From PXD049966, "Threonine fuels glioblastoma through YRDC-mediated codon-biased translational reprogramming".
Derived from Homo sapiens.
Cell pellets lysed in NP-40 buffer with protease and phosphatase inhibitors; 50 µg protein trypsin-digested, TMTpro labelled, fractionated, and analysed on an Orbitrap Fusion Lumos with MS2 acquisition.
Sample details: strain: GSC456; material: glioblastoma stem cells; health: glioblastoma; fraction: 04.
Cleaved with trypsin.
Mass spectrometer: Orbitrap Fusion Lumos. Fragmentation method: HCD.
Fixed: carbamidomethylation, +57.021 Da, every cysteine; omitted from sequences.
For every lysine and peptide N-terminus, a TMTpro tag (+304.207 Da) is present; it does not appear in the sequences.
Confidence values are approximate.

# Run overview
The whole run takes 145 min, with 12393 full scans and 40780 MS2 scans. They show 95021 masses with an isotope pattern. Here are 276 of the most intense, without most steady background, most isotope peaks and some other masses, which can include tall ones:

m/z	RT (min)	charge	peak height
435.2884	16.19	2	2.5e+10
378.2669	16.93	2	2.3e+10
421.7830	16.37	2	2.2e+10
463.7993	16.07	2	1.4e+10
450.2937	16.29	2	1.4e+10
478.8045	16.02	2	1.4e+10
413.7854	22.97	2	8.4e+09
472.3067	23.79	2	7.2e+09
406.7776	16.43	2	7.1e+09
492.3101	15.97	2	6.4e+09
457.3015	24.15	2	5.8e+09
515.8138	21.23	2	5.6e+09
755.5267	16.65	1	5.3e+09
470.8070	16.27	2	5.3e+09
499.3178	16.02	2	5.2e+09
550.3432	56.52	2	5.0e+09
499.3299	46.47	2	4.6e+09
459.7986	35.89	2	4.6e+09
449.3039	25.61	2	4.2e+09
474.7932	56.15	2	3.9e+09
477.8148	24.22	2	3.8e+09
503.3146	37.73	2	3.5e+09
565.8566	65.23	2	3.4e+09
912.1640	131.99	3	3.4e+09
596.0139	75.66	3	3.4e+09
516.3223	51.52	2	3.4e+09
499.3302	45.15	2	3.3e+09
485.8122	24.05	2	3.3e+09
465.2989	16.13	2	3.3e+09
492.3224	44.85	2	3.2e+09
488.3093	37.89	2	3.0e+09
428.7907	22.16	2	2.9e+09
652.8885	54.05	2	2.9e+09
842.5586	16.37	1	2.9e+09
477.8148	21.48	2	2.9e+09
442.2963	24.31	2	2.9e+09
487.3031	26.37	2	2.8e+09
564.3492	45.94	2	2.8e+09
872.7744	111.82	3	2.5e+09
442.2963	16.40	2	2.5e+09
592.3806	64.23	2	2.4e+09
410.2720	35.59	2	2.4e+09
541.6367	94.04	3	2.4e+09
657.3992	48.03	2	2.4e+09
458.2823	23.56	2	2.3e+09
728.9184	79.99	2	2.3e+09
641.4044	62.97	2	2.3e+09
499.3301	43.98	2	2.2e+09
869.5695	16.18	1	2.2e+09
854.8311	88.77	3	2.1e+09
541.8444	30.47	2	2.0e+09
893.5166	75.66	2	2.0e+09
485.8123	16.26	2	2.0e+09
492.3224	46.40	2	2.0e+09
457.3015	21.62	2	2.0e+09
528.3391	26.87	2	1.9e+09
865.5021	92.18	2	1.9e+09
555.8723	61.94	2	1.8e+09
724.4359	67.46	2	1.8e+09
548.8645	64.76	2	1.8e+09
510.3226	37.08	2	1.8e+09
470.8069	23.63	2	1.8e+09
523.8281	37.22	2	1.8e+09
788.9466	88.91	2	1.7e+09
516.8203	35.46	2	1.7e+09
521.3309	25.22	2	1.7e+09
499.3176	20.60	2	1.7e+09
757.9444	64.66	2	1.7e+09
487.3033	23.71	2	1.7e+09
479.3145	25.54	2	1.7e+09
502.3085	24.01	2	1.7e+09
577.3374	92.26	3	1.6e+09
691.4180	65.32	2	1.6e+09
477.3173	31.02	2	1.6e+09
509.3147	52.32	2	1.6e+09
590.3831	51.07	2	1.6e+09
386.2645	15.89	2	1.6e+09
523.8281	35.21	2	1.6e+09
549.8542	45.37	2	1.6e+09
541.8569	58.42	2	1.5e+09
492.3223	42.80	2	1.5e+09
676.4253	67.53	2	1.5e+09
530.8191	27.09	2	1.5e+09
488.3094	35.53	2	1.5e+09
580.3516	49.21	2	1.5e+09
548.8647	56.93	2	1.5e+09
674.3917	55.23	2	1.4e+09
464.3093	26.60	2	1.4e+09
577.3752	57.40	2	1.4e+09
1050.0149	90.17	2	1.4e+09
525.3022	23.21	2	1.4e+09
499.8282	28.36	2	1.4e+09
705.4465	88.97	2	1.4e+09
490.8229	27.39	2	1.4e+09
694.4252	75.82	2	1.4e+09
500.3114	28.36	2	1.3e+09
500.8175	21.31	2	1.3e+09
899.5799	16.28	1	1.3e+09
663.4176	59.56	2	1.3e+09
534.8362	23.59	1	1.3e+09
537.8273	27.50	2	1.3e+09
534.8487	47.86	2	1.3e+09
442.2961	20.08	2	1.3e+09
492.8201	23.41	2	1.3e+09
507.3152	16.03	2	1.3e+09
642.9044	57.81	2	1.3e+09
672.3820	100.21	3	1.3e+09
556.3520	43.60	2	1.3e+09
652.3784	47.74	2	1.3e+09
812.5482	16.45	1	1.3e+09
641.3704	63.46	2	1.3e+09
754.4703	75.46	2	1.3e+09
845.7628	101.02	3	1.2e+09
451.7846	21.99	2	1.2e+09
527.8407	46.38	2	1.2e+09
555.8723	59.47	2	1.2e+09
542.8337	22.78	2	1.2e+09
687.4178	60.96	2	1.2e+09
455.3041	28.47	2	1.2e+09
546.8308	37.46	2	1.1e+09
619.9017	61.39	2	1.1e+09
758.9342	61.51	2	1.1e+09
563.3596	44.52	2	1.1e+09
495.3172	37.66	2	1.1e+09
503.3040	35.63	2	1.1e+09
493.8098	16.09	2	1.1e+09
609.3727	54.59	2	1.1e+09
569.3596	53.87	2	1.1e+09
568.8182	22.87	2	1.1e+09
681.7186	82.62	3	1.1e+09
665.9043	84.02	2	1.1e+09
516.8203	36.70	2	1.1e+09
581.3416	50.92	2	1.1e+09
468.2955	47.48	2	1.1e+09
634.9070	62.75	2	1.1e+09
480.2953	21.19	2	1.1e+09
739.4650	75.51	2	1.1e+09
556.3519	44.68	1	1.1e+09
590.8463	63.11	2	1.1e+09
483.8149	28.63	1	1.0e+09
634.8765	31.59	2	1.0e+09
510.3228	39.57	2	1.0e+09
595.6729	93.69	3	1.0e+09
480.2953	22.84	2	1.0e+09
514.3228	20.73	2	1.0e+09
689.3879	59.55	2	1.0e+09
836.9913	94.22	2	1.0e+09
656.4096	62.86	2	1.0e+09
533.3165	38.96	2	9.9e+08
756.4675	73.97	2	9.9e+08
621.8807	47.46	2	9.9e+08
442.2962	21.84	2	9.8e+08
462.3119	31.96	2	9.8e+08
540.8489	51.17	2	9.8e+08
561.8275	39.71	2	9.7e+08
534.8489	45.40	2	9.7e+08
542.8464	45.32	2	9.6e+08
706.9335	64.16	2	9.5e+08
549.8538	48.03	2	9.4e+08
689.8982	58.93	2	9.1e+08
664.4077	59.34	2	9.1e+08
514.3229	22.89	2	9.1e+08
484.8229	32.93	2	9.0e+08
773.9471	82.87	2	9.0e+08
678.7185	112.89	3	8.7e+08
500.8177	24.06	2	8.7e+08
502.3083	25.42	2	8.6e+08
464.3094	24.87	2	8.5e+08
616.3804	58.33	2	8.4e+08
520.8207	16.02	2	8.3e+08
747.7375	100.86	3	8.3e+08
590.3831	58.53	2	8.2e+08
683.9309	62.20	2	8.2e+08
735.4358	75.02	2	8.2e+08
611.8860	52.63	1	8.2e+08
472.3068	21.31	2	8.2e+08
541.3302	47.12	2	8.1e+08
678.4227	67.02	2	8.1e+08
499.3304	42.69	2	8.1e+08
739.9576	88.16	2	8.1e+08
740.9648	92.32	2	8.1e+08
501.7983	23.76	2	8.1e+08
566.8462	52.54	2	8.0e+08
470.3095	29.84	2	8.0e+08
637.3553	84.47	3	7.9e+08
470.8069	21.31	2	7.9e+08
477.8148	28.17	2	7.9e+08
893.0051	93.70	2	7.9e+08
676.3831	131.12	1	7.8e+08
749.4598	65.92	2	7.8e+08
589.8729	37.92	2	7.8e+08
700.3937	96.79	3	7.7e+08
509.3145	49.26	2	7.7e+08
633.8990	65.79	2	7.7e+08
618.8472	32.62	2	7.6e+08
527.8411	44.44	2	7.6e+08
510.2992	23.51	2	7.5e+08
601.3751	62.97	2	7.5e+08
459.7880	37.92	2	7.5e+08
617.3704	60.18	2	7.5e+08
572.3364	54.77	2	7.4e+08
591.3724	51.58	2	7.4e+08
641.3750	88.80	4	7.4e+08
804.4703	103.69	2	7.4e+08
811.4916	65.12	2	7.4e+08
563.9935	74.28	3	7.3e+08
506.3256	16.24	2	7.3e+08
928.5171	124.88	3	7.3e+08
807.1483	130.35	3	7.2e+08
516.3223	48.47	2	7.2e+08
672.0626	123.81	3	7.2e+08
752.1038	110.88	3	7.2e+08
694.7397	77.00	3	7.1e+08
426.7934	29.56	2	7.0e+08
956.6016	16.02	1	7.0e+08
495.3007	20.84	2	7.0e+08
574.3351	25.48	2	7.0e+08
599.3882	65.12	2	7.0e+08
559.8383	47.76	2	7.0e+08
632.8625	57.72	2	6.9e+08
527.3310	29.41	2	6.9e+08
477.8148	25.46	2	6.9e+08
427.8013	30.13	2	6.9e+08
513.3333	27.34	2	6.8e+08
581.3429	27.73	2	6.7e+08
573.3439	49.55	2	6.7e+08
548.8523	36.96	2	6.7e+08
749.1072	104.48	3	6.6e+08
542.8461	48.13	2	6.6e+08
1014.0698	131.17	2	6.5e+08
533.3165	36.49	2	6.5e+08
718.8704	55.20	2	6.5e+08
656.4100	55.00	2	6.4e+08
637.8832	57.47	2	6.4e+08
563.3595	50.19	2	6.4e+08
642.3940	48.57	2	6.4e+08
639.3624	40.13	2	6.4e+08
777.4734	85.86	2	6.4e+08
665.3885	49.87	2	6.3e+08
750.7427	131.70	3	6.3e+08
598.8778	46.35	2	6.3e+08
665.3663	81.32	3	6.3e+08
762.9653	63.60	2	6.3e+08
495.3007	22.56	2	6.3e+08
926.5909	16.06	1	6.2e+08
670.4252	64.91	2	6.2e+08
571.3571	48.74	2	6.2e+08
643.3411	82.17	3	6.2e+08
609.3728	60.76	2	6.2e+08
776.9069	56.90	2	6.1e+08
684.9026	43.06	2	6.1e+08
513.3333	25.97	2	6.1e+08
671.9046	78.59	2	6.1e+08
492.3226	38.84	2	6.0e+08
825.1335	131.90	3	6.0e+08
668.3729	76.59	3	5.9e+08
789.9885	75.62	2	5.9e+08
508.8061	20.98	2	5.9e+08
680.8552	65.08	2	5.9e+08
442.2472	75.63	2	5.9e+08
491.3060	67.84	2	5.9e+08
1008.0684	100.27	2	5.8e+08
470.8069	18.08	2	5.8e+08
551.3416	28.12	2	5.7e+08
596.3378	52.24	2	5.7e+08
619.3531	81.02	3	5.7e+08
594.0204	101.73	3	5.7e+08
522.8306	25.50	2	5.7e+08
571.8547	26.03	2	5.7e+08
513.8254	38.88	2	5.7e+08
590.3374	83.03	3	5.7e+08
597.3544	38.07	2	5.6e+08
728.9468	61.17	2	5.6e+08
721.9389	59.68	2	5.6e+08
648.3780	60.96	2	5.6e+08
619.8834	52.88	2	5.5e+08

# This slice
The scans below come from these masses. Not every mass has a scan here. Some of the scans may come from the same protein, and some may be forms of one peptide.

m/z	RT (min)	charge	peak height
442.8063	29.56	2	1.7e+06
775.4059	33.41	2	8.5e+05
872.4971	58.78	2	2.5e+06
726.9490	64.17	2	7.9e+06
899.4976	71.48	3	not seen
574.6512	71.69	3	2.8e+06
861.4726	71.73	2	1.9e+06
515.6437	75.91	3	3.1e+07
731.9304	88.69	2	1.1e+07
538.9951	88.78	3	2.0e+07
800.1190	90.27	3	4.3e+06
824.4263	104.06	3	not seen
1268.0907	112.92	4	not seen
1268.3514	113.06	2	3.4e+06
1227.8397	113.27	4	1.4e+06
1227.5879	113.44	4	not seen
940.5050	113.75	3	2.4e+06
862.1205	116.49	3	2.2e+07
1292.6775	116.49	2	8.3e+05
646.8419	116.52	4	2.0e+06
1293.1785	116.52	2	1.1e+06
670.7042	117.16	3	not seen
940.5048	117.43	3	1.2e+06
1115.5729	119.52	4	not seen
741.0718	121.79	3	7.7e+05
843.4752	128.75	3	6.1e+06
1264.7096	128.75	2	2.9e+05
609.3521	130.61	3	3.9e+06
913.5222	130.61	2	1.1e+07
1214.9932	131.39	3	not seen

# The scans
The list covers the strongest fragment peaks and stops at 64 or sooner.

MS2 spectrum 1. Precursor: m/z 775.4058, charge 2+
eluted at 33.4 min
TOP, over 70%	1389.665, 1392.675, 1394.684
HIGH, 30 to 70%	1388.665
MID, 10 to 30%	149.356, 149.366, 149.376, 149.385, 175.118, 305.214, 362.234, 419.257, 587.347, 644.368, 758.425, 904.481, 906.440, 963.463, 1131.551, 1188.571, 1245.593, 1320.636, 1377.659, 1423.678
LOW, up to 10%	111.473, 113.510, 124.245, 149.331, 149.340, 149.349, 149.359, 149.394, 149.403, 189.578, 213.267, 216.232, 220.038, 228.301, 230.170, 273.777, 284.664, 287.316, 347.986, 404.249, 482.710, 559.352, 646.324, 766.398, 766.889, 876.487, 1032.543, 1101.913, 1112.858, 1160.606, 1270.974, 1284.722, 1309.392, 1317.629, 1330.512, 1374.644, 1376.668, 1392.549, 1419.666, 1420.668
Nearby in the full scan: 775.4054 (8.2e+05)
Candidate: GGPAGPYQQSQR
Confidence: firm, 99%
Next best: nothing close
From: Nondiscriminating glutamyl-tRNA synthetase EARS2, mitochondrial (EARS2, Q5JPH6)
Matched peaks: [(175.118, "y1"), (646.324, "y5"), (906.440, "y7"), (963.463, "y8"), (1131.551, "y10"), (1188.571, "y11"), (362.234, "b1"), (419.257, "b2"), (587.347, "b4"), (644.368, "b5"), (904.481, "b7"), (1032.543, "b8"), (1160.606, "b9"), (559.352, "a4"), (876.487, "a7"), (766.398, "parent-H2O^2+"), (766.889, "parent-NH3^2+"), (305.214, "whole tag")]

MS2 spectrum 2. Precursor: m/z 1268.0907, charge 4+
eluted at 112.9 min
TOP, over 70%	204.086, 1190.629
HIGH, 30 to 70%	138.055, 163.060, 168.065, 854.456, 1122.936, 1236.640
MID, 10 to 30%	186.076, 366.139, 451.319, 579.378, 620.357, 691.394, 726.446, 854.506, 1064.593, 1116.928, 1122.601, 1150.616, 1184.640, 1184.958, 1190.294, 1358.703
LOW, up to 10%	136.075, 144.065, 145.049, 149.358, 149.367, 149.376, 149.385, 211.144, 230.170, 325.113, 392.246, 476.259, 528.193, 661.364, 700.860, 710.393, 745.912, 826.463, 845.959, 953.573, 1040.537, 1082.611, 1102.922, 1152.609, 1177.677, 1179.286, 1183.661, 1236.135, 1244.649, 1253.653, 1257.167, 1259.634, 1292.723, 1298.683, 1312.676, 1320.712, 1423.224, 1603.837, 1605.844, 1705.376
Candidate: SLDAYPILNQAQALENHTEVQFQK, glycosylated (about 1703 Da of glycan, composition uncertain), taking the precursor as the M+1 isotope peak
Confidence: good, 90%
Next best: nothing close
From: Integrin alpha-3 (ITGA3, P26006)
Matched peaks: [(451.319, "y1"), (579.378, "y2"), (726.446, "y3"), (854.506, "y4"), (953.573, "y5"), (1082.611, "y6"), (1183.661, "y7"), (1320.712, "y8"), (392.246, "b1"), (620.357, "b3"), (691.394, "b4"), (854.456, "b5"), (1064.593, "b7"), (1177.677, "b8"), (826.463, "a5"), (138.055, "HexNAc fragment oxonium"), (144.065, "HexNAc fragment oxonium"), (168.065, "HexNAc-2H2O oxonium"), (186.076, "HexNAc-H2O oxonium"), (204.086, "HexNAc oxonium"), (366.139, "HexHexNAc oxonium"), (528.193, "Hex2HexNAc oxonium"), (1122.601, "Y0^3+"), (1190.294, "Y1^3+"), (211.144, "internal PI"), (136.075, "imm. Y"), (1190.629, "Y1^3+ iso1")]

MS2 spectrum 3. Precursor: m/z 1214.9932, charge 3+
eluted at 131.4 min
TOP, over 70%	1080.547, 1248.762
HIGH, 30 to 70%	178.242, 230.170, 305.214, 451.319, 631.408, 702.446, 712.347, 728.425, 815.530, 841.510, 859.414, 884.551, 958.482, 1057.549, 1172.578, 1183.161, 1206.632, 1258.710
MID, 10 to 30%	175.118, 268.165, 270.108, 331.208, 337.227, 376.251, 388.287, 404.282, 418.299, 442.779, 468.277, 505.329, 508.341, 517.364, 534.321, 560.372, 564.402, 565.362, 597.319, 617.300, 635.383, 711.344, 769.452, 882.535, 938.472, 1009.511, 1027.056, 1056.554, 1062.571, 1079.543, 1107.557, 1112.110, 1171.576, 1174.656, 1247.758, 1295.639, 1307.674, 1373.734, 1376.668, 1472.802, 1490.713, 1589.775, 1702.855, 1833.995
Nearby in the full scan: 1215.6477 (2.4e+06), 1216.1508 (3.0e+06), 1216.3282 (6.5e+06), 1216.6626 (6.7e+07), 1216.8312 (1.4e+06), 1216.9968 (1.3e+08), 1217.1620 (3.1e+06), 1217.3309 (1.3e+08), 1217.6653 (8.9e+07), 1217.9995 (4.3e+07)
Candidate: SLAEDFAEQPIKDAVITVPVFFNQAER
Confidence: good, 90%
Next best: nothing close
From: Hypoxia up-regulated protein 1 (HYOU1, Q9Y4L1)
Matched peaks: [(175.118, "y1"), (617.300, "y5"), (1107.557, "y9"), (1206.632, "y10"), (1307.674, "y11"), (1174.656, "y18^2+"), (505.329, "b2"), (1295.639, "b9"), (1027.056, "b13^2+"), (1062.571, "b14^2+"), (1112.110, "b15^2+"), (305.214, "whole tag")]

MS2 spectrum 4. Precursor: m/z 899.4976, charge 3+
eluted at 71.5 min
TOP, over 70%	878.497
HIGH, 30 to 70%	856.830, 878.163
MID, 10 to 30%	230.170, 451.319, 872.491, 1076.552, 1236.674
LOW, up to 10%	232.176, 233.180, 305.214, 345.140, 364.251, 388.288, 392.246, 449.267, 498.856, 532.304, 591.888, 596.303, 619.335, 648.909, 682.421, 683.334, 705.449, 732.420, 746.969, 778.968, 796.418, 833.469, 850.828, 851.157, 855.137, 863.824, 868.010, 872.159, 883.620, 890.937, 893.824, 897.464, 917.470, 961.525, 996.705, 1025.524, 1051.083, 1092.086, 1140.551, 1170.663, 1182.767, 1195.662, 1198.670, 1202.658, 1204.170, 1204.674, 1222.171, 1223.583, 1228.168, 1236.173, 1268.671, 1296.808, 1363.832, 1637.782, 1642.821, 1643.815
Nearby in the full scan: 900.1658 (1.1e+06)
Candidate: SSMSLTQ[+0.9840]DMLNGELKK at M+1
Confidence: tentative, 60%
Next best: nothing close
From: Nondiscriminating glutamyl-tRNA synthetase EARS2, mitochondrial (EARS2, Q5JPH6), if the peptide is right
Matched peaks: [(451.319, "y1"), (883.620, "y2"), (996.705, "y3"), (498.856, "y3^2+"), (1182.767, "y5"), (591.888, "y5^2+"), (1296.808, "y6"), (648.909, "y6^2+"), (705.449, "y7^2+"), (392.246, "b1"), (364.251, "a1"), (305.214, "whole tag")]

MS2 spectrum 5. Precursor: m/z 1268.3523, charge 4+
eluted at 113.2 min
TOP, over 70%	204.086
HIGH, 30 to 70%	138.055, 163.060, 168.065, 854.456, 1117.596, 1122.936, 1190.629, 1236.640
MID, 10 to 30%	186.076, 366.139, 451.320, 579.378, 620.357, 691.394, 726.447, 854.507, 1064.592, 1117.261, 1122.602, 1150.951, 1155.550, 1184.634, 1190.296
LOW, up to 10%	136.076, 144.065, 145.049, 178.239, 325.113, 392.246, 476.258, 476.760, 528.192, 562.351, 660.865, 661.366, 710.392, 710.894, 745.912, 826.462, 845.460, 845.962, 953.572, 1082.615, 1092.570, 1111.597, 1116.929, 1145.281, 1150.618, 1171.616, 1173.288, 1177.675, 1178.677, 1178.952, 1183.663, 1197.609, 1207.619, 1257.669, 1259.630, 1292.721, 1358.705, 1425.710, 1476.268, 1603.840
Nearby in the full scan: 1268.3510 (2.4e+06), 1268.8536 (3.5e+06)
Candidate: SLDAYPILNQAQALEN[+1702.5813]HTEVQFQK at M+2
Confidence: good, 90%
Next best: nothing close
From: Integrin alpha-3 (ITGA3, P26006)
Matched peaks: [(451.320, "y1"), (579.378, "y2"), (726.447, "y3"), (854.507, "y4"), (953.572, "y5"), (1082.615, "y6"), (1183.663, "y7"), (660.865, "y8^2+"), (392.246, "b1"), (620.357, "b3"), (691.394, "b4"), (854.456, "b5"), (1064.592, "b7"), (1177.675, "b8"), (562.351, "y2-NH3"), (826.462, "a5"), (138.055, "HexNAc fragment oxonium"), (144.065, "HexNAc fragment oxonium"), (168.065, "HexNAc-2H2O oxonium"), (186.076, "HexNAc-H2O oxonium"), (204.086, "HexNAc oxonium"), (366.139, "HexHexNAc oxonium"), (528.192, "Hex2HexNAc oxonium"), (1122.602, "Y0^3+"), (1190.296, "Y1^3+"), (136.076, "imm. Y"), (661.366, "y8^2+ iso1"), (1122.936, "Y0^3+ iso1"), (1178.677, "b8 iso1"), (1190.629, "Y1^3+ iso1")]

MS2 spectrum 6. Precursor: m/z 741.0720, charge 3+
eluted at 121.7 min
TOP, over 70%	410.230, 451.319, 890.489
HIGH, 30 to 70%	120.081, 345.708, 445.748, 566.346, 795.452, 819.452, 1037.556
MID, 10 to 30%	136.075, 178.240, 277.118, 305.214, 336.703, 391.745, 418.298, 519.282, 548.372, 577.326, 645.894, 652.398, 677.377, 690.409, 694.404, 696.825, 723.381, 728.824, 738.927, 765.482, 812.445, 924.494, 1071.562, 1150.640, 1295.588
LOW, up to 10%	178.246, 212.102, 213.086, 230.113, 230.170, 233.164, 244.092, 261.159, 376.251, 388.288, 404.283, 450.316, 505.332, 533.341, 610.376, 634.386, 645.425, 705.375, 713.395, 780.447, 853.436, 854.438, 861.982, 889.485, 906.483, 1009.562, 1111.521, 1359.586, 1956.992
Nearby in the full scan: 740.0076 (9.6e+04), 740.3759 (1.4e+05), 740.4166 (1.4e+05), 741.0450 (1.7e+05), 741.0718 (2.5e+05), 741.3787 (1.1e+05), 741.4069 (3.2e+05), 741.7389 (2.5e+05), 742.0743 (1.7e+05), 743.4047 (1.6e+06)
Candidate: ANSLEAFIFETQDK
Confidence: firm, 99%
Next best: nothing close
From: Hypoxia up-regulated protein 1 (HYOU1, Q9Y4L1)
Matched peaks: [(451.319, "y1"), (566.346, "y2"), (694.404, "y3"), (795.452, "y4"), (924.494, "y5"), (1071.562, "y6"), (376.251, "b1"), (577.326, "b3"), (690.409, "b4"), (819.452, "b5"), (890.489, "b6"), (1037.556, "b7"), (1150.640, "b8"), (677.377, "y3-NH3"), (906.483, "y5-H2O"), (1009.562, "a7"), (212.102, "internal TQ-H2O"), (230.113, "internal TQ"), (233.164, "internal FI-CO"), (244.092, "internal QD"), (261.159, "internal FI"), (277.118, "internal FE"), (120.081, "imm. F"), (305.214, "whole tag")]

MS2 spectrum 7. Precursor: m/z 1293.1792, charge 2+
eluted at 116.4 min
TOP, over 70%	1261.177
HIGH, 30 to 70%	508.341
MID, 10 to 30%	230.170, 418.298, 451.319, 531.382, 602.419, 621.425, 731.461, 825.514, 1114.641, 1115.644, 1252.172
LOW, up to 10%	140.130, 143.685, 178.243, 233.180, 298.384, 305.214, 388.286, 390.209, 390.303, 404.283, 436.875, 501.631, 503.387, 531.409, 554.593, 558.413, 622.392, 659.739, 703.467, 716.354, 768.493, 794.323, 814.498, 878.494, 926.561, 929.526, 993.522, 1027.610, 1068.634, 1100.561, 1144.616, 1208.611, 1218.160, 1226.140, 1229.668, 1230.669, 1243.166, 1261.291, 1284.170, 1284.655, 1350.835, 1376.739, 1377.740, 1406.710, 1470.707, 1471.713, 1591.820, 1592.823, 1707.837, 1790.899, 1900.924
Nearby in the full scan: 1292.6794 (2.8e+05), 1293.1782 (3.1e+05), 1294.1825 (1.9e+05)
Candidate: LLAEM[+15.9949]DSQFDSTTGFLGK at M+1
Confidence: firm, 99%
Next best: nothing close
From: BET1 homolog (BET1, O15155)
Matched peaks: [(451.319, "y1"), (508.341, "y2"), (621.425, "y3"), (768.493, "y4"), (825.514, "y5"), (926.561, "y6"), (1027.610, "y7"), (1114.641, "y8"), (1229.668, "y9"), (1376.739, "y10"), (1591.820, "y12"), (418.298, "b1"), (531.382, "b2"), (602.419, "b3"), (731.461, "b4"), (878.494, "b5"), (993.522, "b6"), (1208.611, "b8"), (1470.707, "b10"), (814.498, "b5-CH4SO"), (929.526, "b6-CH4SO"), (1144.616, "b8-CH4SO"), (1406.710, "b10-CH4SO"), (390.303, "a1"), (503.387, "a2"), (703.467, "a4"), (1284.170, "parent-NH3^2+"), (305.214, "whole tag"), (1115.644, "y8 iso1"), (1230.669, "y9 iso1"), (1377.740, "y10 iso1"), (1471.713, "b10 iso1"), (1592.823, "y12 iso1")]

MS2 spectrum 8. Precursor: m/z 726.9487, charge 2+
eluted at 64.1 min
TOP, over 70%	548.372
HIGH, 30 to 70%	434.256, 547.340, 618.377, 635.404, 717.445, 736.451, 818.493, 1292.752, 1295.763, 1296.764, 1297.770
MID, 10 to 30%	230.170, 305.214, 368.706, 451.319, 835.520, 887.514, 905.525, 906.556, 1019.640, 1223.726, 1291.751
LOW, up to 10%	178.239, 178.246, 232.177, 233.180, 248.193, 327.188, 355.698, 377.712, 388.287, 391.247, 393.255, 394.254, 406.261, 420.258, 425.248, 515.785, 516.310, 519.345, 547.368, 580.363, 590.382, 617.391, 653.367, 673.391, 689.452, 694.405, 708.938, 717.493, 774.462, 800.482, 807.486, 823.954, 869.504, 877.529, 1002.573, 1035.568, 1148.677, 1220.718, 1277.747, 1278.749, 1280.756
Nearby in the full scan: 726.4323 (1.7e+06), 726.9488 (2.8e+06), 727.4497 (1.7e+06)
Candidate: ELAVTSPK
Confidence: firm, 99%
Next best: nothing close
From: Protein N-terminal asparagine amidohydrolase (NTAN1, Q96AB6)
Matched peaks: [(451.319, "y1"), (548.372, "y2"), (635.404, "y3"), (736.451, "y4"), (835.520, "y5"), (906.556, "y6"), (1019.640, "y7"), (434.256, "b1"), (547.340, "b2"), (618.377, "b3"), (717.445, "b4"), (818.493, "b5"), (905.525, "b6"), (1002.573, "b7"), (617.391, "y3-H2O"), (800.482, "b5-H2O"), (887.514, "b6-H2O"), (406.261, "a1"), (519.345, "a2"), (590.382, "a3"), (689.452, "a4"), (877.529, "a6"), (305.214, "whole tag")]

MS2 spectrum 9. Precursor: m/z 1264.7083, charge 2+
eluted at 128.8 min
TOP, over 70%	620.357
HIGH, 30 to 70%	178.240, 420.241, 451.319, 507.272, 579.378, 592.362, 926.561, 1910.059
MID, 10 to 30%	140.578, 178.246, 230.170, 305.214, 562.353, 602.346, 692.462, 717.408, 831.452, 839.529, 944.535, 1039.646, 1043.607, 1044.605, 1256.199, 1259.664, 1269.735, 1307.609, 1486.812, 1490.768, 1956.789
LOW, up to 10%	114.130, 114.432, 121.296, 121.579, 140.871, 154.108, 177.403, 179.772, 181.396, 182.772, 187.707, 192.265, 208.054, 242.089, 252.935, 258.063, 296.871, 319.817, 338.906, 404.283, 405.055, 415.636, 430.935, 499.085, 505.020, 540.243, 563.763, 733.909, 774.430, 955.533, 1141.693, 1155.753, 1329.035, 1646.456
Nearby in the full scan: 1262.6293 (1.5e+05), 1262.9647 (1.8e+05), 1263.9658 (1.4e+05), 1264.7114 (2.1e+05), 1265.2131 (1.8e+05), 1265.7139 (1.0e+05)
Candidate: DSLPGGIVTDETLSFIQK
Confidence: firm, 99%
Next best: nothing close
From: Interleukin-1 receptor accessory protein (IL1RAP, Q9NPH3)
Matched peaks: [(451.319, "y1"), (579.378, "y2"), (692.462, "y3"), (839.529, "y4"), (926.561, "y5"), (1039.646, "y6"), (1269.735, "y8"), (420.241, "b1"), (507.272, "b2"), (620.357, "b3"), (717.408, "b4"), (774.430, "b5"), (831.452, "b6"), (944.535, "b7"), (1043.607, "b8"), (562.353, "y2-NH3"), (602.346, "b3-H2O"), (592.362, "a3"), (1256.199, "parent-NH3^2+"), (305.214, "whole tag")]

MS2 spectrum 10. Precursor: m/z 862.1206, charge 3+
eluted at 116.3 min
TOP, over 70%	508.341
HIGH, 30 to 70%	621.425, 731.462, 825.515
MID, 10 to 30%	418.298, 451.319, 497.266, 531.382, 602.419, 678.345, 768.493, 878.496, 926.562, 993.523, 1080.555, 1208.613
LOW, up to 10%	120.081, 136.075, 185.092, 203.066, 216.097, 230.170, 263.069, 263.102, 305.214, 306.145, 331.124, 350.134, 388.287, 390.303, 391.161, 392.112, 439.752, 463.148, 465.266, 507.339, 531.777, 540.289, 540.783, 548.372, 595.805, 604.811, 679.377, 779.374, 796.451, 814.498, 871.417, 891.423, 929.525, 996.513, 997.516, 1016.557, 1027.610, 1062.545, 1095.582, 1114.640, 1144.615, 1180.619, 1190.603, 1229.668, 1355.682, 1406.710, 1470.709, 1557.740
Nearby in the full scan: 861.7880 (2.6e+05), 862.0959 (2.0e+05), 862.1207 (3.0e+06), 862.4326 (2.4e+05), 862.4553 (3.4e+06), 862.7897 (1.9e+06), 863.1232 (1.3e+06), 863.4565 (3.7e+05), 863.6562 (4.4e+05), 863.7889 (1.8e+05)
Candidate: LLAEM[+15.9949]DSQFDSTTGFLGK
Confidence: firm, 99%
Next best: nothing close
From: BET1 homolog (BET1, O15155)
Matched peaks: [(451.319, "y1"), (508.341, "y2"), (621.425, "y3"), (768.493, "y4"), (825.515, "y5"), (926.562, "y6"), (1027.610, "y7"), (1114.640, "y8"), (1229.668, "y9"), (418.298, "b1"), (531.382, "b2"), (602.419, "b3"), (731.462, "b4"), (878.496, "b5"), (993.523, "b6"), (1080.555, "b7"), (1208.613, "b8"), (1355.682, "b9"), (1470.709, "b10"), (1557.740, "b11"), (814.498, "b5-CH4SO"), (929.525, "b6-CH4SO"), (1016.557, "b7-CH4SO"), (1062.545, "b7-H2O"), (1144.615, "b8-CH4SO"), (1190.603, "b8-H2O"), (1406.710, "b10-CH4SO"), (390.303, "a1"), (1180.619, "a8"), (203.066, "internal DS"), (216.097, "internal SQ"), (263.069, "internal M[+15.9949]D"), (263.102, "internal FD"), (306.145, "internal TGF"), (331.124, "internal DSQ"), (350.134, "internal FDS"), (391.161, "internal QFD"), (392.112, "internal EM[+15.9949]D"), (463.148, "internal AEM[+15.9949]D"), (120.081, "imm. F"), (305.214, "whole tag")]

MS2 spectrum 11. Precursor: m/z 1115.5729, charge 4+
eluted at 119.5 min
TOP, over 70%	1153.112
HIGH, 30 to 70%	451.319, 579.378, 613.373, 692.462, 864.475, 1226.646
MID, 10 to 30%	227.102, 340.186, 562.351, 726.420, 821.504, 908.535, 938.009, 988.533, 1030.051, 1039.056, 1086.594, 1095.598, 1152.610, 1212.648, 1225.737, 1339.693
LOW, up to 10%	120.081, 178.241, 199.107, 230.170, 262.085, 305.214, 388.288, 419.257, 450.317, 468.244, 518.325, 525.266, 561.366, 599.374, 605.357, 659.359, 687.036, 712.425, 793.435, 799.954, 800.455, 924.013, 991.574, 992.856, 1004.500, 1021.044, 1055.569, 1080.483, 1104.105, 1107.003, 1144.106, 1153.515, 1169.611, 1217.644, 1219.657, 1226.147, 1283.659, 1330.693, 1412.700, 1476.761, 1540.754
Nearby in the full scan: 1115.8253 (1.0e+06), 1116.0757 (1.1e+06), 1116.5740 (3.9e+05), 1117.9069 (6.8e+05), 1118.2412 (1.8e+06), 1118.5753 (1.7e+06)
Candidate: NVSTSKPEFEFTTLDFPELQGAENNM[+15.9949]SEIQK
Confidence: firm, 99%
Next best: nothing close
From: Selenocysteine insertion sequence-binding protein 2 (SECISBP2, Q96T21)
Matched peaks: [(451.319, "y1"), (579.378, "y2"), (692.462, "y3"), (821.504, "y4"), (908.535, "y5"), (1055.569, "y6"), (1169.611, "y7"), (1283.659, "y8"), (1412.700, "y9"), (1540.754, "y11"), (1004.500, "y15^2+"), (419.257, "b1"), (518.325, "b2"), (605.357, "b3"), (793.435, "b5"), (1225.737, "b6"), (613.373, "b6^2+"), (726.420, "b8^2+"), (799.954, "b9^2+"), (864.475, "b10^2+"), (938.009, "b11^2+"), (988.533, "b12^2+"), (1039.056, "b13^2+"), (1095.598, "b14^2+"), (1153.112, "b15^2+"), (1226.646, "b16^2+"), (1339.693, "b18^2+"), (561.366, "y2-H2O"), (562.351, "y2-NH3"), (991.574, "y6-CH4SO"), (1219.657, "y8-CH4SO"), (1476.761, "y11-CH4SO"), (1030.051, "b13-H2O^2+"), (1086.594, "b14-H2O^2+"), (1144.106, "b15-H2O^2+"), (1217.644, "b16-H2O^2+"), (1330.693, "b18-H2O^2+"), (199.107, "internal PE-CO"), (227.102, "internal PE"), (262.085, "internal NM[+15.9949]"), (340.186, "internal PEL"), (468.244, "internal PELQ"), (525.266, "internal PELQG"), (120.081, "imm. F"), (305.214, "whole tag"), (800.455, "b9^2+ iso1")]

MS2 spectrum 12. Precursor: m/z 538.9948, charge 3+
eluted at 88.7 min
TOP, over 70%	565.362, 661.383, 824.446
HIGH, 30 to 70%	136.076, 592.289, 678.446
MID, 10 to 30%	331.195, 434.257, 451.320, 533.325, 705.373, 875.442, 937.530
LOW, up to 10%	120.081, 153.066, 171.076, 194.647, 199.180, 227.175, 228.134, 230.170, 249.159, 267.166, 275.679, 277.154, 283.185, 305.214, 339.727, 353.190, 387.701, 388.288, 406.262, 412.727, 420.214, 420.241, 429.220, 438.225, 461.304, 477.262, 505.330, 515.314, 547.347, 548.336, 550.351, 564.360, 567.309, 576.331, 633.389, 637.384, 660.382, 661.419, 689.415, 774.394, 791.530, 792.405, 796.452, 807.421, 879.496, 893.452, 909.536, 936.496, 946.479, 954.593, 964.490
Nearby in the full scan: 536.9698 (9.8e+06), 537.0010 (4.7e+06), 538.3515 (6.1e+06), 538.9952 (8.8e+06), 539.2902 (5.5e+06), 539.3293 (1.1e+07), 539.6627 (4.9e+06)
Candidate: EVQYLLNK
Confidence: firm, 99%
Next best: nothing close
From: Hypoxia up-regulated protein 1 (HYOU1, Q9Y4L1)
Matched peaks: [(451.320, "y1"), (565.362, "y2"), (283.185, "y2^2+"), (678.446, "y3"), (339.727, "y3^2+"), (791.530, "y4"), (954.593, "y5"), (434.257, "b1"), (533.325, "b2"), (661.383, "b3"), (824.446, "b4"), (937.530, "b5"), (548.336, "y2-NH3"), (661.419, "y3-NH3"), (515.314, "b2-H2O"), (807.421, "b4-NH3"), (406.262, "a1"), (505.330, "a2"), (633.389, "a3"), (796.452, "a4"), (909.536, "a5"), (199.180, "internal LL-CO"), (227.175, "internal LL"), (228.134, "internal VQ"), (249.159, "internal YL-CO"), (277.154, "internal YL"), (136.076, "imm. Y"), (305.214, "whole tag")]

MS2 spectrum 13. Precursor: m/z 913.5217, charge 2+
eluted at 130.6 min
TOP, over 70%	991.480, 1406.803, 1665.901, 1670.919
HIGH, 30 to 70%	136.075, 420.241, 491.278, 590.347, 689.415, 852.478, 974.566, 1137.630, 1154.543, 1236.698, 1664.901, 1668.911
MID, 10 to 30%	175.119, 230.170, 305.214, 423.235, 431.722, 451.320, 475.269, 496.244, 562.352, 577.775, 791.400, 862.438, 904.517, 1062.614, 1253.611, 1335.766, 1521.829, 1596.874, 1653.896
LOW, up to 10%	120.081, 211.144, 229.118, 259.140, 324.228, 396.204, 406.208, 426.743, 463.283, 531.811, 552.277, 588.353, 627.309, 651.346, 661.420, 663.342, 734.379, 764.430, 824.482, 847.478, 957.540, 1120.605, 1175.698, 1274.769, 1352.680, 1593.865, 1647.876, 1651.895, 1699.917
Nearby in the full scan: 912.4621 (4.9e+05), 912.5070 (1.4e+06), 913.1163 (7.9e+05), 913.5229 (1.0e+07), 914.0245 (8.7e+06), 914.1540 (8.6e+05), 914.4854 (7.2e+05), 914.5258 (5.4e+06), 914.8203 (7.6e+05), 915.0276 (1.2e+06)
Candidate: DAVVYPILVEFTR
Confidence: firm, 99%
Next best: nothing close
From: Hypoxia up-regulated protein 1 (HYOU1, Q9Y4L1)
Matched peaks: [(175.119, "y1"), (423.235, "y3"), (552.277, "y4"), (651.346, "y5"), (764.430, "y6"), (974.566, "y8"), (1137.630, "y9"), (1236.698, "y10"), (1335.766, "y11"), (1406.803, "y12"), (420.241, "b1"), (491.278, "b2"), (590.347, "b3"), (689.415, "b4"), (852.478, "b5"), (1062.614, "b7"), (1175.698, "b8"), (1274.769, "b9"), (259.140, "y2-NH3"), (406.208, "y3-NH3"), (957.540, "y8-NH3"), (1120.605, "y9-NH3"), (463.283, "a2"), (562.352, "a3"), (661.420, "a4"), (824.482, "a5"), (904.517, "parent-H2O^2+"), (211.144, "internal PI"), (229.118, "internal VE"), (324.228, "internal PIL"), (120.081, "imm. F"), (136.075, "imm. Y"), (305.214, "whole tag")]

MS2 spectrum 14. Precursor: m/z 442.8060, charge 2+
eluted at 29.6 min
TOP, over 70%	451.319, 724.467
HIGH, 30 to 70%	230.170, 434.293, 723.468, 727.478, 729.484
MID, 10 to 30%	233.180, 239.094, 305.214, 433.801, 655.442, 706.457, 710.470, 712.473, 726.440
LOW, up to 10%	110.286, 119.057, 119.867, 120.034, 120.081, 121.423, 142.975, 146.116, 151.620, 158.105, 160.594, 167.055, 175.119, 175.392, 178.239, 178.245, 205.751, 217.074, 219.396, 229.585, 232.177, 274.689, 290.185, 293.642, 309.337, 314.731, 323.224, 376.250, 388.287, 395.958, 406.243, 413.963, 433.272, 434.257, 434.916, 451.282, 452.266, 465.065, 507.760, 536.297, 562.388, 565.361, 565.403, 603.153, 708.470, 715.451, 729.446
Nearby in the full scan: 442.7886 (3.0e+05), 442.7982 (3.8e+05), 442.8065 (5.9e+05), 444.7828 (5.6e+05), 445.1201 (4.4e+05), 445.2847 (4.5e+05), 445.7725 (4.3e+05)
Candidate: unknown

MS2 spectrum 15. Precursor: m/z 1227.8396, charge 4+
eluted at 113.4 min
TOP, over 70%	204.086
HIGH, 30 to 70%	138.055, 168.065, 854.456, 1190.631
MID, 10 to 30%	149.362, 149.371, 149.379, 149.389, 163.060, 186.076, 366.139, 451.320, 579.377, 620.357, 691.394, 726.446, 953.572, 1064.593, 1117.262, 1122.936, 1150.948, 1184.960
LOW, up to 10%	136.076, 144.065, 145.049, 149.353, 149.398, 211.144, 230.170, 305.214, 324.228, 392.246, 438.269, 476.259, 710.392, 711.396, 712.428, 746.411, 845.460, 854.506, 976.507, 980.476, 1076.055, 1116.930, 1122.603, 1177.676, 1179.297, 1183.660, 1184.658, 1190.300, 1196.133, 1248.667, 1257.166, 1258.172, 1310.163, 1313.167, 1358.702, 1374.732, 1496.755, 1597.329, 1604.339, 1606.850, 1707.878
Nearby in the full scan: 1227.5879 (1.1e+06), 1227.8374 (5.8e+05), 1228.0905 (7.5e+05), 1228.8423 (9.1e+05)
Candidate: SLDAYPILNQAQALEN[+1540.5285]HTEVQFQK at M+2
Confidence: good, 90%
Next best: nothing close
From: Integrin alpha-3 (ITGA3, P26006)
Matched peaks: [(451.320, "y1"), (579.377, "y2"), (726.446, "y3"), (854.506, "y4"), (953.572, "y5"), (1183.660, "y7"), (392.246, "b1"), (620.357, "b3"), (691.394, "b4"), (854.456, "b5"), (1064.593, "b7"), (1177.676, "b8"), (138.055, "HexNAc fragment oxonium"), (144.065, "HexNAc fragment oxonium"), (168.065, "HexNAc-2H2O oxonium"), (186.076, "HexNAc-H2O oxonium"), (204.086, "HexNAc oxonium"), (366.139, "HexHexNAc oxonium"), (1122.603, "Y0^3+"), (1190.300, "Y1^3+"), (211.144, "internal PI"), (324.228, "internal PIL"), (438.269, "internal PILN"), (136.076, "imm. Y"), (305.214, "whole tag"), (1122.936, "Y0^3+ iso1"), (1184.658, "y7 iso1"), (1190.631, "Y1^3+ iso1")]

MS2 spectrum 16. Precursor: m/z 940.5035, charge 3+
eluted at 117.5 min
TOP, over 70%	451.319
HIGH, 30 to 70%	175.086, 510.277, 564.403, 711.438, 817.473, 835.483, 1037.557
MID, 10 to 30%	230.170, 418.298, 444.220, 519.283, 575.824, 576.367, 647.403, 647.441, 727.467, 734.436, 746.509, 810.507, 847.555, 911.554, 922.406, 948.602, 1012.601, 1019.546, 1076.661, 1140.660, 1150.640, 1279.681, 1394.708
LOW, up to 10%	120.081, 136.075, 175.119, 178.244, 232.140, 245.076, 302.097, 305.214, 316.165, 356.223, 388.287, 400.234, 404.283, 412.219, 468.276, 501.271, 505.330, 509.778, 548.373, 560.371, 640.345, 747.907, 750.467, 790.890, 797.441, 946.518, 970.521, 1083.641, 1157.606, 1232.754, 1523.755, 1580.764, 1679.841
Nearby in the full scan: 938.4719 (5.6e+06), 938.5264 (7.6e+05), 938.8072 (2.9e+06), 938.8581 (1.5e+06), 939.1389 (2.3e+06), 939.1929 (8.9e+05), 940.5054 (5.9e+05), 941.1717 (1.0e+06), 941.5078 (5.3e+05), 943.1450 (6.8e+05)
Candidate: LSAASTW[+15.9949]LEDEGVGATTVM[+15.9949]LK
Confidence: good, 90%
Next best: nothing close
From: Hypoxia up-regulated protein 1 (HYOU1, Q9Y4L1)
Matched peaks: [(451.319, "y1"), (564.403, "y2"), (711.438, "y3"), (356.223, "y3^2+"), (810.507, "y4"), (911.554, "y5"), (1012.601, "y6"), (1083.641, "y7"), (1140.660, "y8"), (418.298, "b1"), (505.330, "b2"), (576.367, "b3"), (647.403, "b4"), (734.436, "b5"), (835.483, "b6"), (1037.557, "b7"), (1150.640, "b8"), (1279.681, "b9"), (1394.708, "b10"), (1523.755, "b11"), (1580.764, "b12"), (1679.841, "b13"), (647.441, "y3-CH4SO"), (746.509, "y4-CH4SO"), (847.555, "y5-CH4SO"), (948.602, "y6-CH4SO"), (1076.661, "y8-CH4SO"), (1232.754, "y10-CH4SO"), (817.473, "b6-H2O"), (1019.546, "b7-H2O"), (548.373, "a3"), (245.076, "internal ED"), (302.097, "internal DEG"), (316.165, "internal W[+15.9949]L"), (305.214, "whole tag")]

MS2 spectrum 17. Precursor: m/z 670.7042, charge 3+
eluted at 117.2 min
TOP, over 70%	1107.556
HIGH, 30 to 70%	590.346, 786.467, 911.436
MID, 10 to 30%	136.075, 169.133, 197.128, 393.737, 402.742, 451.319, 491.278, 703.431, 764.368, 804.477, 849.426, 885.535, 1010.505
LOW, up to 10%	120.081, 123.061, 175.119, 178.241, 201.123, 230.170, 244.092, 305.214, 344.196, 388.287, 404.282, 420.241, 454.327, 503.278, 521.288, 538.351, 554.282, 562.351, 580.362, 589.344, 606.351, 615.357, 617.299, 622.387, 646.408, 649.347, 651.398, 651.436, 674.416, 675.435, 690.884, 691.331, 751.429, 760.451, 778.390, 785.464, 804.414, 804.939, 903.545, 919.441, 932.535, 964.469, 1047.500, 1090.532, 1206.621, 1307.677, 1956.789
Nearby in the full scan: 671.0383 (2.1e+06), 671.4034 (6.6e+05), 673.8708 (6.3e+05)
Relative to scan 3, this peptide measures about 1632.87 Da lighter. Shared peaks include that scan's y1, y5, y9, y10 and y11.
Candidate: DAVITVPVFFNQAER
Confidence: firm, 99%
Next best: nothing close
From: Hypoxia up-regulated protein 1 (HYOU1, Q9Y4L1)
Matched peaks: [(175.119, "y1"), (617.299, "y5"), (764.368, "y6"), (911.436, "y7"), (1010.505, "y8"), (1107.556, "y9"), (554.282, "y9^2+"), (1206.621, "y10"), (1307.677, "y11"), (420.241, "b1"), (491.278, "b2"), (590.346, "b3"), (703.431, "b4"), (804.477, "b5"), (903.545, "b6"), (1090.532, "y9-NH3"), (786.467, "b5-H2O"), (885.535, "b6-H2O"), (562.351, "a3"), (675.435, "a4"), (169.133, "internal VP-CO"), (197.128, "internal VP"), (201.123, "internal TV"), (344.196, "internal PVF"), (120.081, "imm. F"), (305.214, "whole tag")]

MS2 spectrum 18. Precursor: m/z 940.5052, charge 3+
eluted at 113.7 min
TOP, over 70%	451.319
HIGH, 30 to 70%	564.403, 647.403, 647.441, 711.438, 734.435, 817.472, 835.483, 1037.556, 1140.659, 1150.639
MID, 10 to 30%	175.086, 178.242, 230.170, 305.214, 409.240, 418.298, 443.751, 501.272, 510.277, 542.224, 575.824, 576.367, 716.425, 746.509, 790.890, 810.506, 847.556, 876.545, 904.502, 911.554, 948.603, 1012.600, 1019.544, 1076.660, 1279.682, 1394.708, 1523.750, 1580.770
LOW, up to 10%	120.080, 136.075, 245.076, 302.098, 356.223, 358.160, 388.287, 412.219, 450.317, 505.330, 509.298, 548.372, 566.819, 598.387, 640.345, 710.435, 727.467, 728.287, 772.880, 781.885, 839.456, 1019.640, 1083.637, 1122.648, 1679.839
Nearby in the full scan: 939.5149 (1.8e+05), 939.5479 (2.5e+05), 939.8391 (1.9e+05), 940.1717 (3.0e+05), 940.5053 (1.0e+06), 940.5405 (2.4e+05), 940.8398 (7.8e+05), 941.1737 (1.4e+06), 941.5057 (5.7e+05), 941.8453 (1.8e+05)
Same precursor as scan 16, but 4 min earlier. Recurring here: that scan's y2, y3, y3^2+, y4, y5, y6, y7 and y8.
Candidate: LSAASTW[+15.9949]LEDEGVGATTVM[+15.9949]LK
Confidence: good, 90%
Next best: nothing close
From: Hypoxia up-regulated protein 1 (HYOU1, Q9Y4L1)
Matched peaks: [(451.319, "y1"), (564.403, "y2"), (711.438, "y3"), (356.223, "y3^2+"), (810.506, "y4"), (911.554, "y5"), (1012.600, "y6"), (1083.637, "y7"), (1140.659, "y8"), (418.298, "b1"), (505.330, "b2"), (576.367, "b3"), (647.403, "b4"), (734.435, "b5"), (835.483, "b6"), (1037.556, "b7"), (1150.639, "b8"), (1279.682, "b9"), (1394.708, "b10"), (1523.750, "b11"), (1580.770, "b12"), (1679.839, "b13"), (647.441, "y3-CH4SO"), (746.509, "y4-CH4SO"), (847.556, "y5-CH4SO"), (948.603, "y6-CH4SO"), (1019.640, "y7-CH4SO"), (1076.660, "y8-CH4SO"), (1122.648, "y8-H2O"), (716.425, "b5-H2O"), (817.472, "b6-H2O"), (1019.544, "b7-H2O"), (548.372, "a3"), (245.076, "internal ED"), (302.098, "internal DEG"), (358.160, "internal LED"), (305.214, "whole tag")]

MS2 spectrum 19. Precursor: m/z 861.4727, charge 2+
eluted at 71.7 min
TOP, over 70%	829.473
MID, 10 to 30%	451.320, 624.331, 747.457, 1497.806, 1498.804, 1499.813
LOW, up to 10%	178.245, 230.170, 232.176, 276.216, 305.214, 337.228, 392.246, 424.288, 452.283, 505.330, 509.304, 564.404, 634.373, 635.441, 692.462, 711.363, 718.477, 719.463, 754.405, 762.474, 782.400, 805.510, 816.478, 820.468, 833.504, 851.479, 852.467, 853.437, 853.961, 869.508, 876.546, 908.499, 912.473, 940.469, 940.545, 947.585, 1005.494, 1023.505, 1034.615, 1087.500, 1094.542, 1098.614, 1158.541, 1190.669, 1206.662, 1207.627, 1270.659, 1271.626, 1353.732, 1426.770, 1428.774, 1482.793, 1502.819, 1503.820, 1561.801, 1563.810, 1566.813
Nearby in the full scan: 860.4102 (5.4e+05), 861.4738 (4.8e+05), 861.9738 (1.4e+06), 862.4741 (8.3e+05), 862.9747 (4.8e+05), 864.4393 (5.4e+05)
Candidate: FGDSAASM[+15.9949]AIK
Confidence: firm, 99%
Next best: nothing close
From: Hypoxia up-regulated protein 1 (HYOU1, Q9Y4L1)
Matched peaks: [(451.320, "y1"), (564.404, "y2"), (635.441, "y3"), (869.508, "y5"), (940.545, "y6"), (1098.614, "y8"), (1270.659, "y10"), (452.283, "b1"), (509.304, "b2"), (624.331, "b3"), (711.363, "b4"), (782.400, "b5"), (853.437, "b6"), (940.469, "b7"), (1087.500, "b8"), (1158.541, "b9"), (1271.626, "b10"), (718.477, "y4-CH4SO"), (805.510, "y5-CH4SO"), (876.546, "y6-CH4SO"), (947.585, "y7-CH4SO"), (1034.615, "y8-CH4SO"), (1206.662, "y10-CH4SO"), (1023.505, "b8-CH4SO"), (1094.542, "b9-CH4SO"), (1207.627, "b10-CH4SO"), (424.288, "a1"), (754.405, "a5"), (912.473, "a7"), (829.473, "parent-CH4SO^2+"), (852.467, "parent-H2O^2+"), (305.214, "whole tag")]

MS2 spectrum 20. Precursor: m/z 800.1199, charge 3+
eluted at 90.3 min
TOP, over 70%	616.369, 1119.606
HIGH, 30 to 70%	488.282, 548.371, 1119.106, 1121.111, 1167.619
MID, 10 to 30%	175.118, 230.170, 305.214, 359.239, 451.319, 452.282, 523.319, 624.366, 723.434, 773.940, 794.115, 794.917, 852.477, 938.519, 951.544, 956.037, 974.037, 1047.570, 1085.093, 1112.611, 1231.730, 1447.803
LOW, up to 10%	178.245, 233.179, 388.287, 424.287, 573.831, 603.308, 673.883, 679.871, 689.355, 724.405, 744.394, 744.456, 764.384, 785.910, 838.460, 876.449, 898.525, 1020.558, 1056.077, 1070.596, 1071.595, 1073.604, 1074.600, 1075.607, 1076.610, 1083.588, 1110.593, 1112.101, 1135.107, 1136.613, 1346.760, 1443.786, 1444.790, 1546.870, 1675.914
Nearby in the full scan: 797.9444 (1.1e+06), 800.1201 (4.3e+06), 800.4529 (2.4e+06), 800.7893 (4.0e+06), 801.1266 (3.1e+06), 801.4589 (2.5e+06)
Candidate: FATVEVTDKPVDEALR
Confidence: firm, 99%
Next best: nothing close
From: Heme-binding protein 1 (HEBP1, Q9NRV9)
Matched peaks: [(175.118, "y1"), (359.239, "y3"), (488.282, "y4"), (603.308, "y5"), (1231.730, "y8"), (616.369, "y8^2+"), (1346.760, "y9"), (673.883, "y9^2+"), (1447.803, "y10"), (724.405, "y10^2+"), (1546.870, "y11"), (773.940, "y11^2+"), (1675.914, "y12"), (838.460, "y12^2+"), (938.519, "y14^2+"), (974.037, "y15^2+"), (452.282, "b1"), (523.319, "b2"), (624.366, "b3"), (723.434, "b4"), (852.477, "b5"), (951.544, "b6"), (1167.619, "b8"), (898.525, "b11^2+"), (956.037, "b12^2+"), (1020.558, "b13^2+"), (1056.077, "b14^2+"), (1112.611, "b15^2+"), (1047.570, "b14-NH3^2+"), (424.287, "a1"), (794.115, "parent-H2O^3+"), (744.456, "internal DKPV"), (305.214, "whole tag")]

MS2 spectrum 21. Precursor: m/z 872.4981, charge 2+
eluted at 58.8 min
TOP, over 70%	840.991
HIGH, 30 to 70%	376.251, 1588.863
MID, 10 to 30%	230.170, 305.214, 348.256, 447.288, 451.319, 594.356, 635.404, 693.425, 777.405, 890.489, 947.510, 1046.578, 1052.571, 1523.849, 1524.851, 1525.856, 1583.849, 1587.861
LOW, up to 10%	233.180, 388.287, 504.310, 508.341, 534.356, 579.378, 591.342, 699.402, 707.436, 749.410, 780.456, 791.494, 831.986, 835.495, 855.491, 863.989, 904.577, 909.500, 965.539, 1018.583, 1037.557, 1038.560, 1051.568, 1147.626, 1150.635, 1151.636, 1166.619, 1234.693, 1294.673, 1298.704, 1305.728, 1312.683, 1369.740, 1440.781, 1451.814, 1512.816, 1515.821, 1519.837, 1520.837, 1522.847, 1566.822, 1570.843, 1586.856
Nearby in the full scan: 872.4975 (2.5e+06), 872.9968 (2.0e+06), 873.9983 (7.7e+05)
Candidate: AAFVSEQQQK
Confidence: firm, 99%
Next best: nothing close
From: Integrin alpha-3 (ITGA3, P26006)
Matched peaks: [(451.319, "y1"), (579.378, "y2"), (707.436, "y3"), (835.495, "y4"), (1051.568, "y6"), (1150.635, "y7"), (376.251, "b1"), (447.288, "b2"), (594.356, "b3"), (693.425, "b4"), (780.456, "b5"), (909.500, "b6"), (1037.557, "b7"), (947.510, "y5-NH3"), (348.256, "a1"), (863.989, "parent-NH3^2+"), (305.214, "whole tag"), (1151.636, "y7 iso1")]
Looks chimeric with: AAGSGELGVTM[+15.9949]K (2+), giving b3 504.310, b4 591.342, y3 699.402, b6 777.405, y5 855.491, b7 890.489, b9 1046.578, b10 1147.626

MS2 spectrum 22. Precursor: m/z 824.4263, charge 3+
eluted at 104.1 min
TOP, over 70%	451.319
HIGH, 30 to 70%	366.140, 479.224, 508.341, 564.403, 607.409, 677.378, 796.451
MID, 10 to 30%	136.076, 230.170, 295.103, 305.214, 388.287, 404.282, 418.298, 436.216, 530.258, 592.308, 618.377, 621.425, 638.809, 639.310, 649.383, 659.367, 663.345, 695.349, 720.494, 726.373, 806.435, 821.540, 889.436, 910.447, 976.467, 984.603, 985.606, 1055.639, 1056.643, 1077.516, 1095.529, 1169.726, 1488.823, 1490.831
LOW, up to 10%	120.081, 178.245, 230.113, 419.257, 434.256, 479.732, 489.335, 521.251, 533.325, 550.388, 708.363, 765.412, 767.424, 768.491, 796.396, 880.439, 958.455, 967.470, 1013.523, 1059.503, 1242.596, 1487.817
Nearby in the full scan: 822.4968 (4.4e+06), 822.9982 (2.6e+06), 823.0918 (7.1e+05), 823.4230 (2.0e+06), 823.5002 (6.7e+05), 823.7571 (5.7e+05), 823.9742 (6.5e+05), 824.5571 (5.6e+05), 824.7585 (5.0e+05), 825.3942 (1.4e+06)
Compared with scan 10, this peptide measures about 113.08 Da lighter. The peaks in common include that scan's b1, y1, y2, y3 and y4. Shifted by that mass: scan 10's b3 to 489.335 (b2 here), b4 to 618.377 (b3 here), b5 to 765.412 (b4 here), b6 to 880.439 (b5 here), b7 to 967.470 (b6 here).
Candidate: LAEM[+15.9949]DSQFDSTTGFLGK
Confidence: firm, 99%
Next best: nothing close
From: BET1 homolog (BET1, O15155)
Matched peaks: [(451.319, "y1"), (508.341, "y2"), (621.425, "y3"), (768.491, "y4"), (418.298, "b1"), (489.335, "b2"), (618.377, "b3"), (765.412, "b4"), (880.439, "b5"), (967.470, "b6"), (1095.529, "b7"), (1242.596, "b8"), (1077.516, "b7-H2O"), (120.081, "imm. F"), (305.214, "whole tag")]

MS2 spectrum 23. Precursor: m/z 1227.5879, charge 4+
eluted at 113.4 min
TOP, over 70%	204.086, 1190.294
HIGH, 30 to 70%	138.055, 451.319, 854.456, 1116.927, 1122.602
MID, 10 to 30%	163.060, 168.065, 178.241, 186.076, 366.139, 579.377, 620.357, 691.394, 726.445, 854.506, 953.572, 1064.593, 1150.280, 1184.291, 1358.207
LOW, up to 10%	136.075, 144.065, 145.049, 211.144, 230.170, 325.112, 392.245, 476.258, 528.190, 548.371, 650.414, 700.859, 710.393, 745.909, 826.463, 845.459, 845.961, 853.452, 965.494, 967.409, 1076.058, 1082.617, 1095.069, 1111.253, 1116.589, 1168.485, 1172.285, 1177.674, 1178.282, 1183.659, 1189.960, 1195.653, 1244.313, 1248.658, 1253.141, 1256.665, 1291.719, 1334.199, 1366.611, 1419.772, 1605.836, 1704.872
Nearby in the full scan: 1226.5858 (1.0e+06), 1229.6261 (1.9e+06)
Candidate: SLDAYPILNQAQALEN[+1540.5285]HTEVQFQK at M+1
Confidence: good, 90%
Next best: nothing close
From: Integrin alpha-3 (ITGA3, P26006)
Matched peaks: [(451.319, "y1"), (579.377, "y2"), (726.445, "y3"), (854.506, "y4"), (953.572, "y5"), (1082.617, "y6"), (1183.659, "y7"), (1095.069, "y16^2+"), (392.245, "b1"), (620.357, "b3"), (691.394, "b4"), (854.456, "b5"), (1064.593, "b7"), (1177.674, "b8"), (1291.719, "b9"), (1419.772, "b10"), (965.494, "y14-NH3^2+"), (826.463, "a5"), (138.055, "HexNAc fragment oxonium"), (144.065, "HexNAc fragment oxonium"), (168.065, "HexNAc-2H2O oxonium"), (186.076, "HexNAc-H2O oxonium"), (204.086, "HexNAc oxonium"), (366.139, "HexHexNAc oxonium"), (528.190, "Hex2HexNAc oxonium"), (1122.602, "Y0^3+"), (1190.294, "Y1^3+"), (211.144, "internal PI"), (136.075, "imm. Y")]

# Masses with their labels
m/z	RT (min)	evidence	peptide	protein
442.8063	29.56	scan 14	no label	-
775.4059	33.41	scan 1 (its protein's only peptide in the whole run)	GGPAGPYQQSQR	EARS2 (rests on one peptide)
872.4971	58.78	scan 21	AAFVSEQQQK	ITGA3
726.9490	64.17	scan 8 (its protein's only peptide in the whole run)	ELAVTSPK	NTAN1 (rests on one peptide)
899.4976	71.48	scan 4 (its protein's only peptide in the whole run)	SSMSLTQ[+0.9840]DMLNGELKK at M+1 (uncertain)	EARS2, if the peptide is right (rests on one peptide)
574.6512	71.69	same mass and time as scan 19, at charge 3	FGDSAASM[+15.9949]AIK	HYOU1
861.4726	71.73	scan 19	FGDSAASM[+15.9949]AIK	HYOU1
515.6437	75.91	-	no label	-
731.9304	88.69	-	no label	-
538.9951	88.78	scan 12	EVQYLLNK	HYOU1
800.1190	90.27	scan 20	FATVEVTDKPVDEALR	HEBP1
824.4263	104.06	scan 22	LAEM[+15.9949]DSQFDSTTGFLGK	BET1
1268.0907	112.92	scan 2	SLDAYPILNQAQALENHTEVQFQK plus an N-glycan near 1703 Da; its composition is open, taking the precursor as the M+1 isotope peak	ITGA3
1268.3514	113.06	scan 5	SLDAYPILNQAQALEN[+1702.5813]HTEVQFQK at M+2	ITGA3
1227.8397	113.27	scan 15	SLDAYPILNQAQALEN[+1540.5285]HTEVQFQK at M+2	ITGA3
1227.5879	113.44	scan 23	SLDAYPILNQAQALEN[+1540.5285]HTEVQFQK at M+1	ITGA3
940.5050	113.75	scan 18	LSAASTW[+15.9949]LEDEGVGATTVM[+15.9949]LK	HYOU1
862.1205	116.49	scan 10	LLAEM[+15.9949]DSQFDSTTGFLGK	BET1
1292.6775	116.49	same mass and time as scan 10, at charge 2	LLAEM[+15.9949]DSQFDSTTGFLGK	BET1
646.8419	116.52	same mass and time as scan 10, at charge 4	LLAEM[+15.9949]DSQFDSTTGFLGK	BET1
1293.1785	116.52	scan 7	LLAEM[+15.9949]DSQFDSTTGFLGK at M+1	BET1
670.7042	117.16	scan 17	DAVITVPVFFNQAER	HYOU1
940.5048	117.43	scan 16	LSAASTW[+15.9949]LEDEGVGATTVM[+15.9949]LK	HYOU1
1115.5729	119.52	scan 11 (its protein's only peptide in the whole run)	NVSTSKPEFEFTTLDFPELQGAENNM[+15.9949]SEIQK	SECISBP2 (rests on one peptide)
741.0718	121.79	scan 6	ANSLEAFIFETQDK	HYOU1
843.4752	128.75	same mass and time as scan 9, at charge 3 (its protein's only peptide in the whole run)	DSLPGGIVTDETLSFIQK	IL1RAP (rests on one peptide)
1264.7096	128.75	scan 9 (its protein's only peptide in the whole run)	DSLPGGIVTDETLSFIQK	IL1RAP (rests on one peptide)
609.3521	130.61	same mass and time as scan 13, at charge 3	DAVVYPILVEFTR	HYOU1
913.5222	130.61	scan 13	DAVVYPILVEFTR	HYOU1
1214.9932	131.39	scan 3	SLAEDFAEQPIKDAVITVPVFFNQAER	HYOU1

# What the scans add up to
- Scans 2, 5, 15, 21 and 23: 2 peptides of Integrin alpha-3 (ITGA3, P26006). These scans cover residues 590-613 and 629-638 of its 1051 residues.
- Scans 3, 6, 12, 13, 16, 17, 18 and 19: 7 peptides of Hypoxia up-regulated protein 1 (HYOU1, Q9Y4L1). These scans cover residues 81-91, 159-185, 439-451, 740-753, 775-795 and 901-908 of its 999 residues.
- Scans 7, 10 and 22: 2 peptides of BET1 homolog (BET1, O15155). These scans cover residues 63-80 of its 118 residues.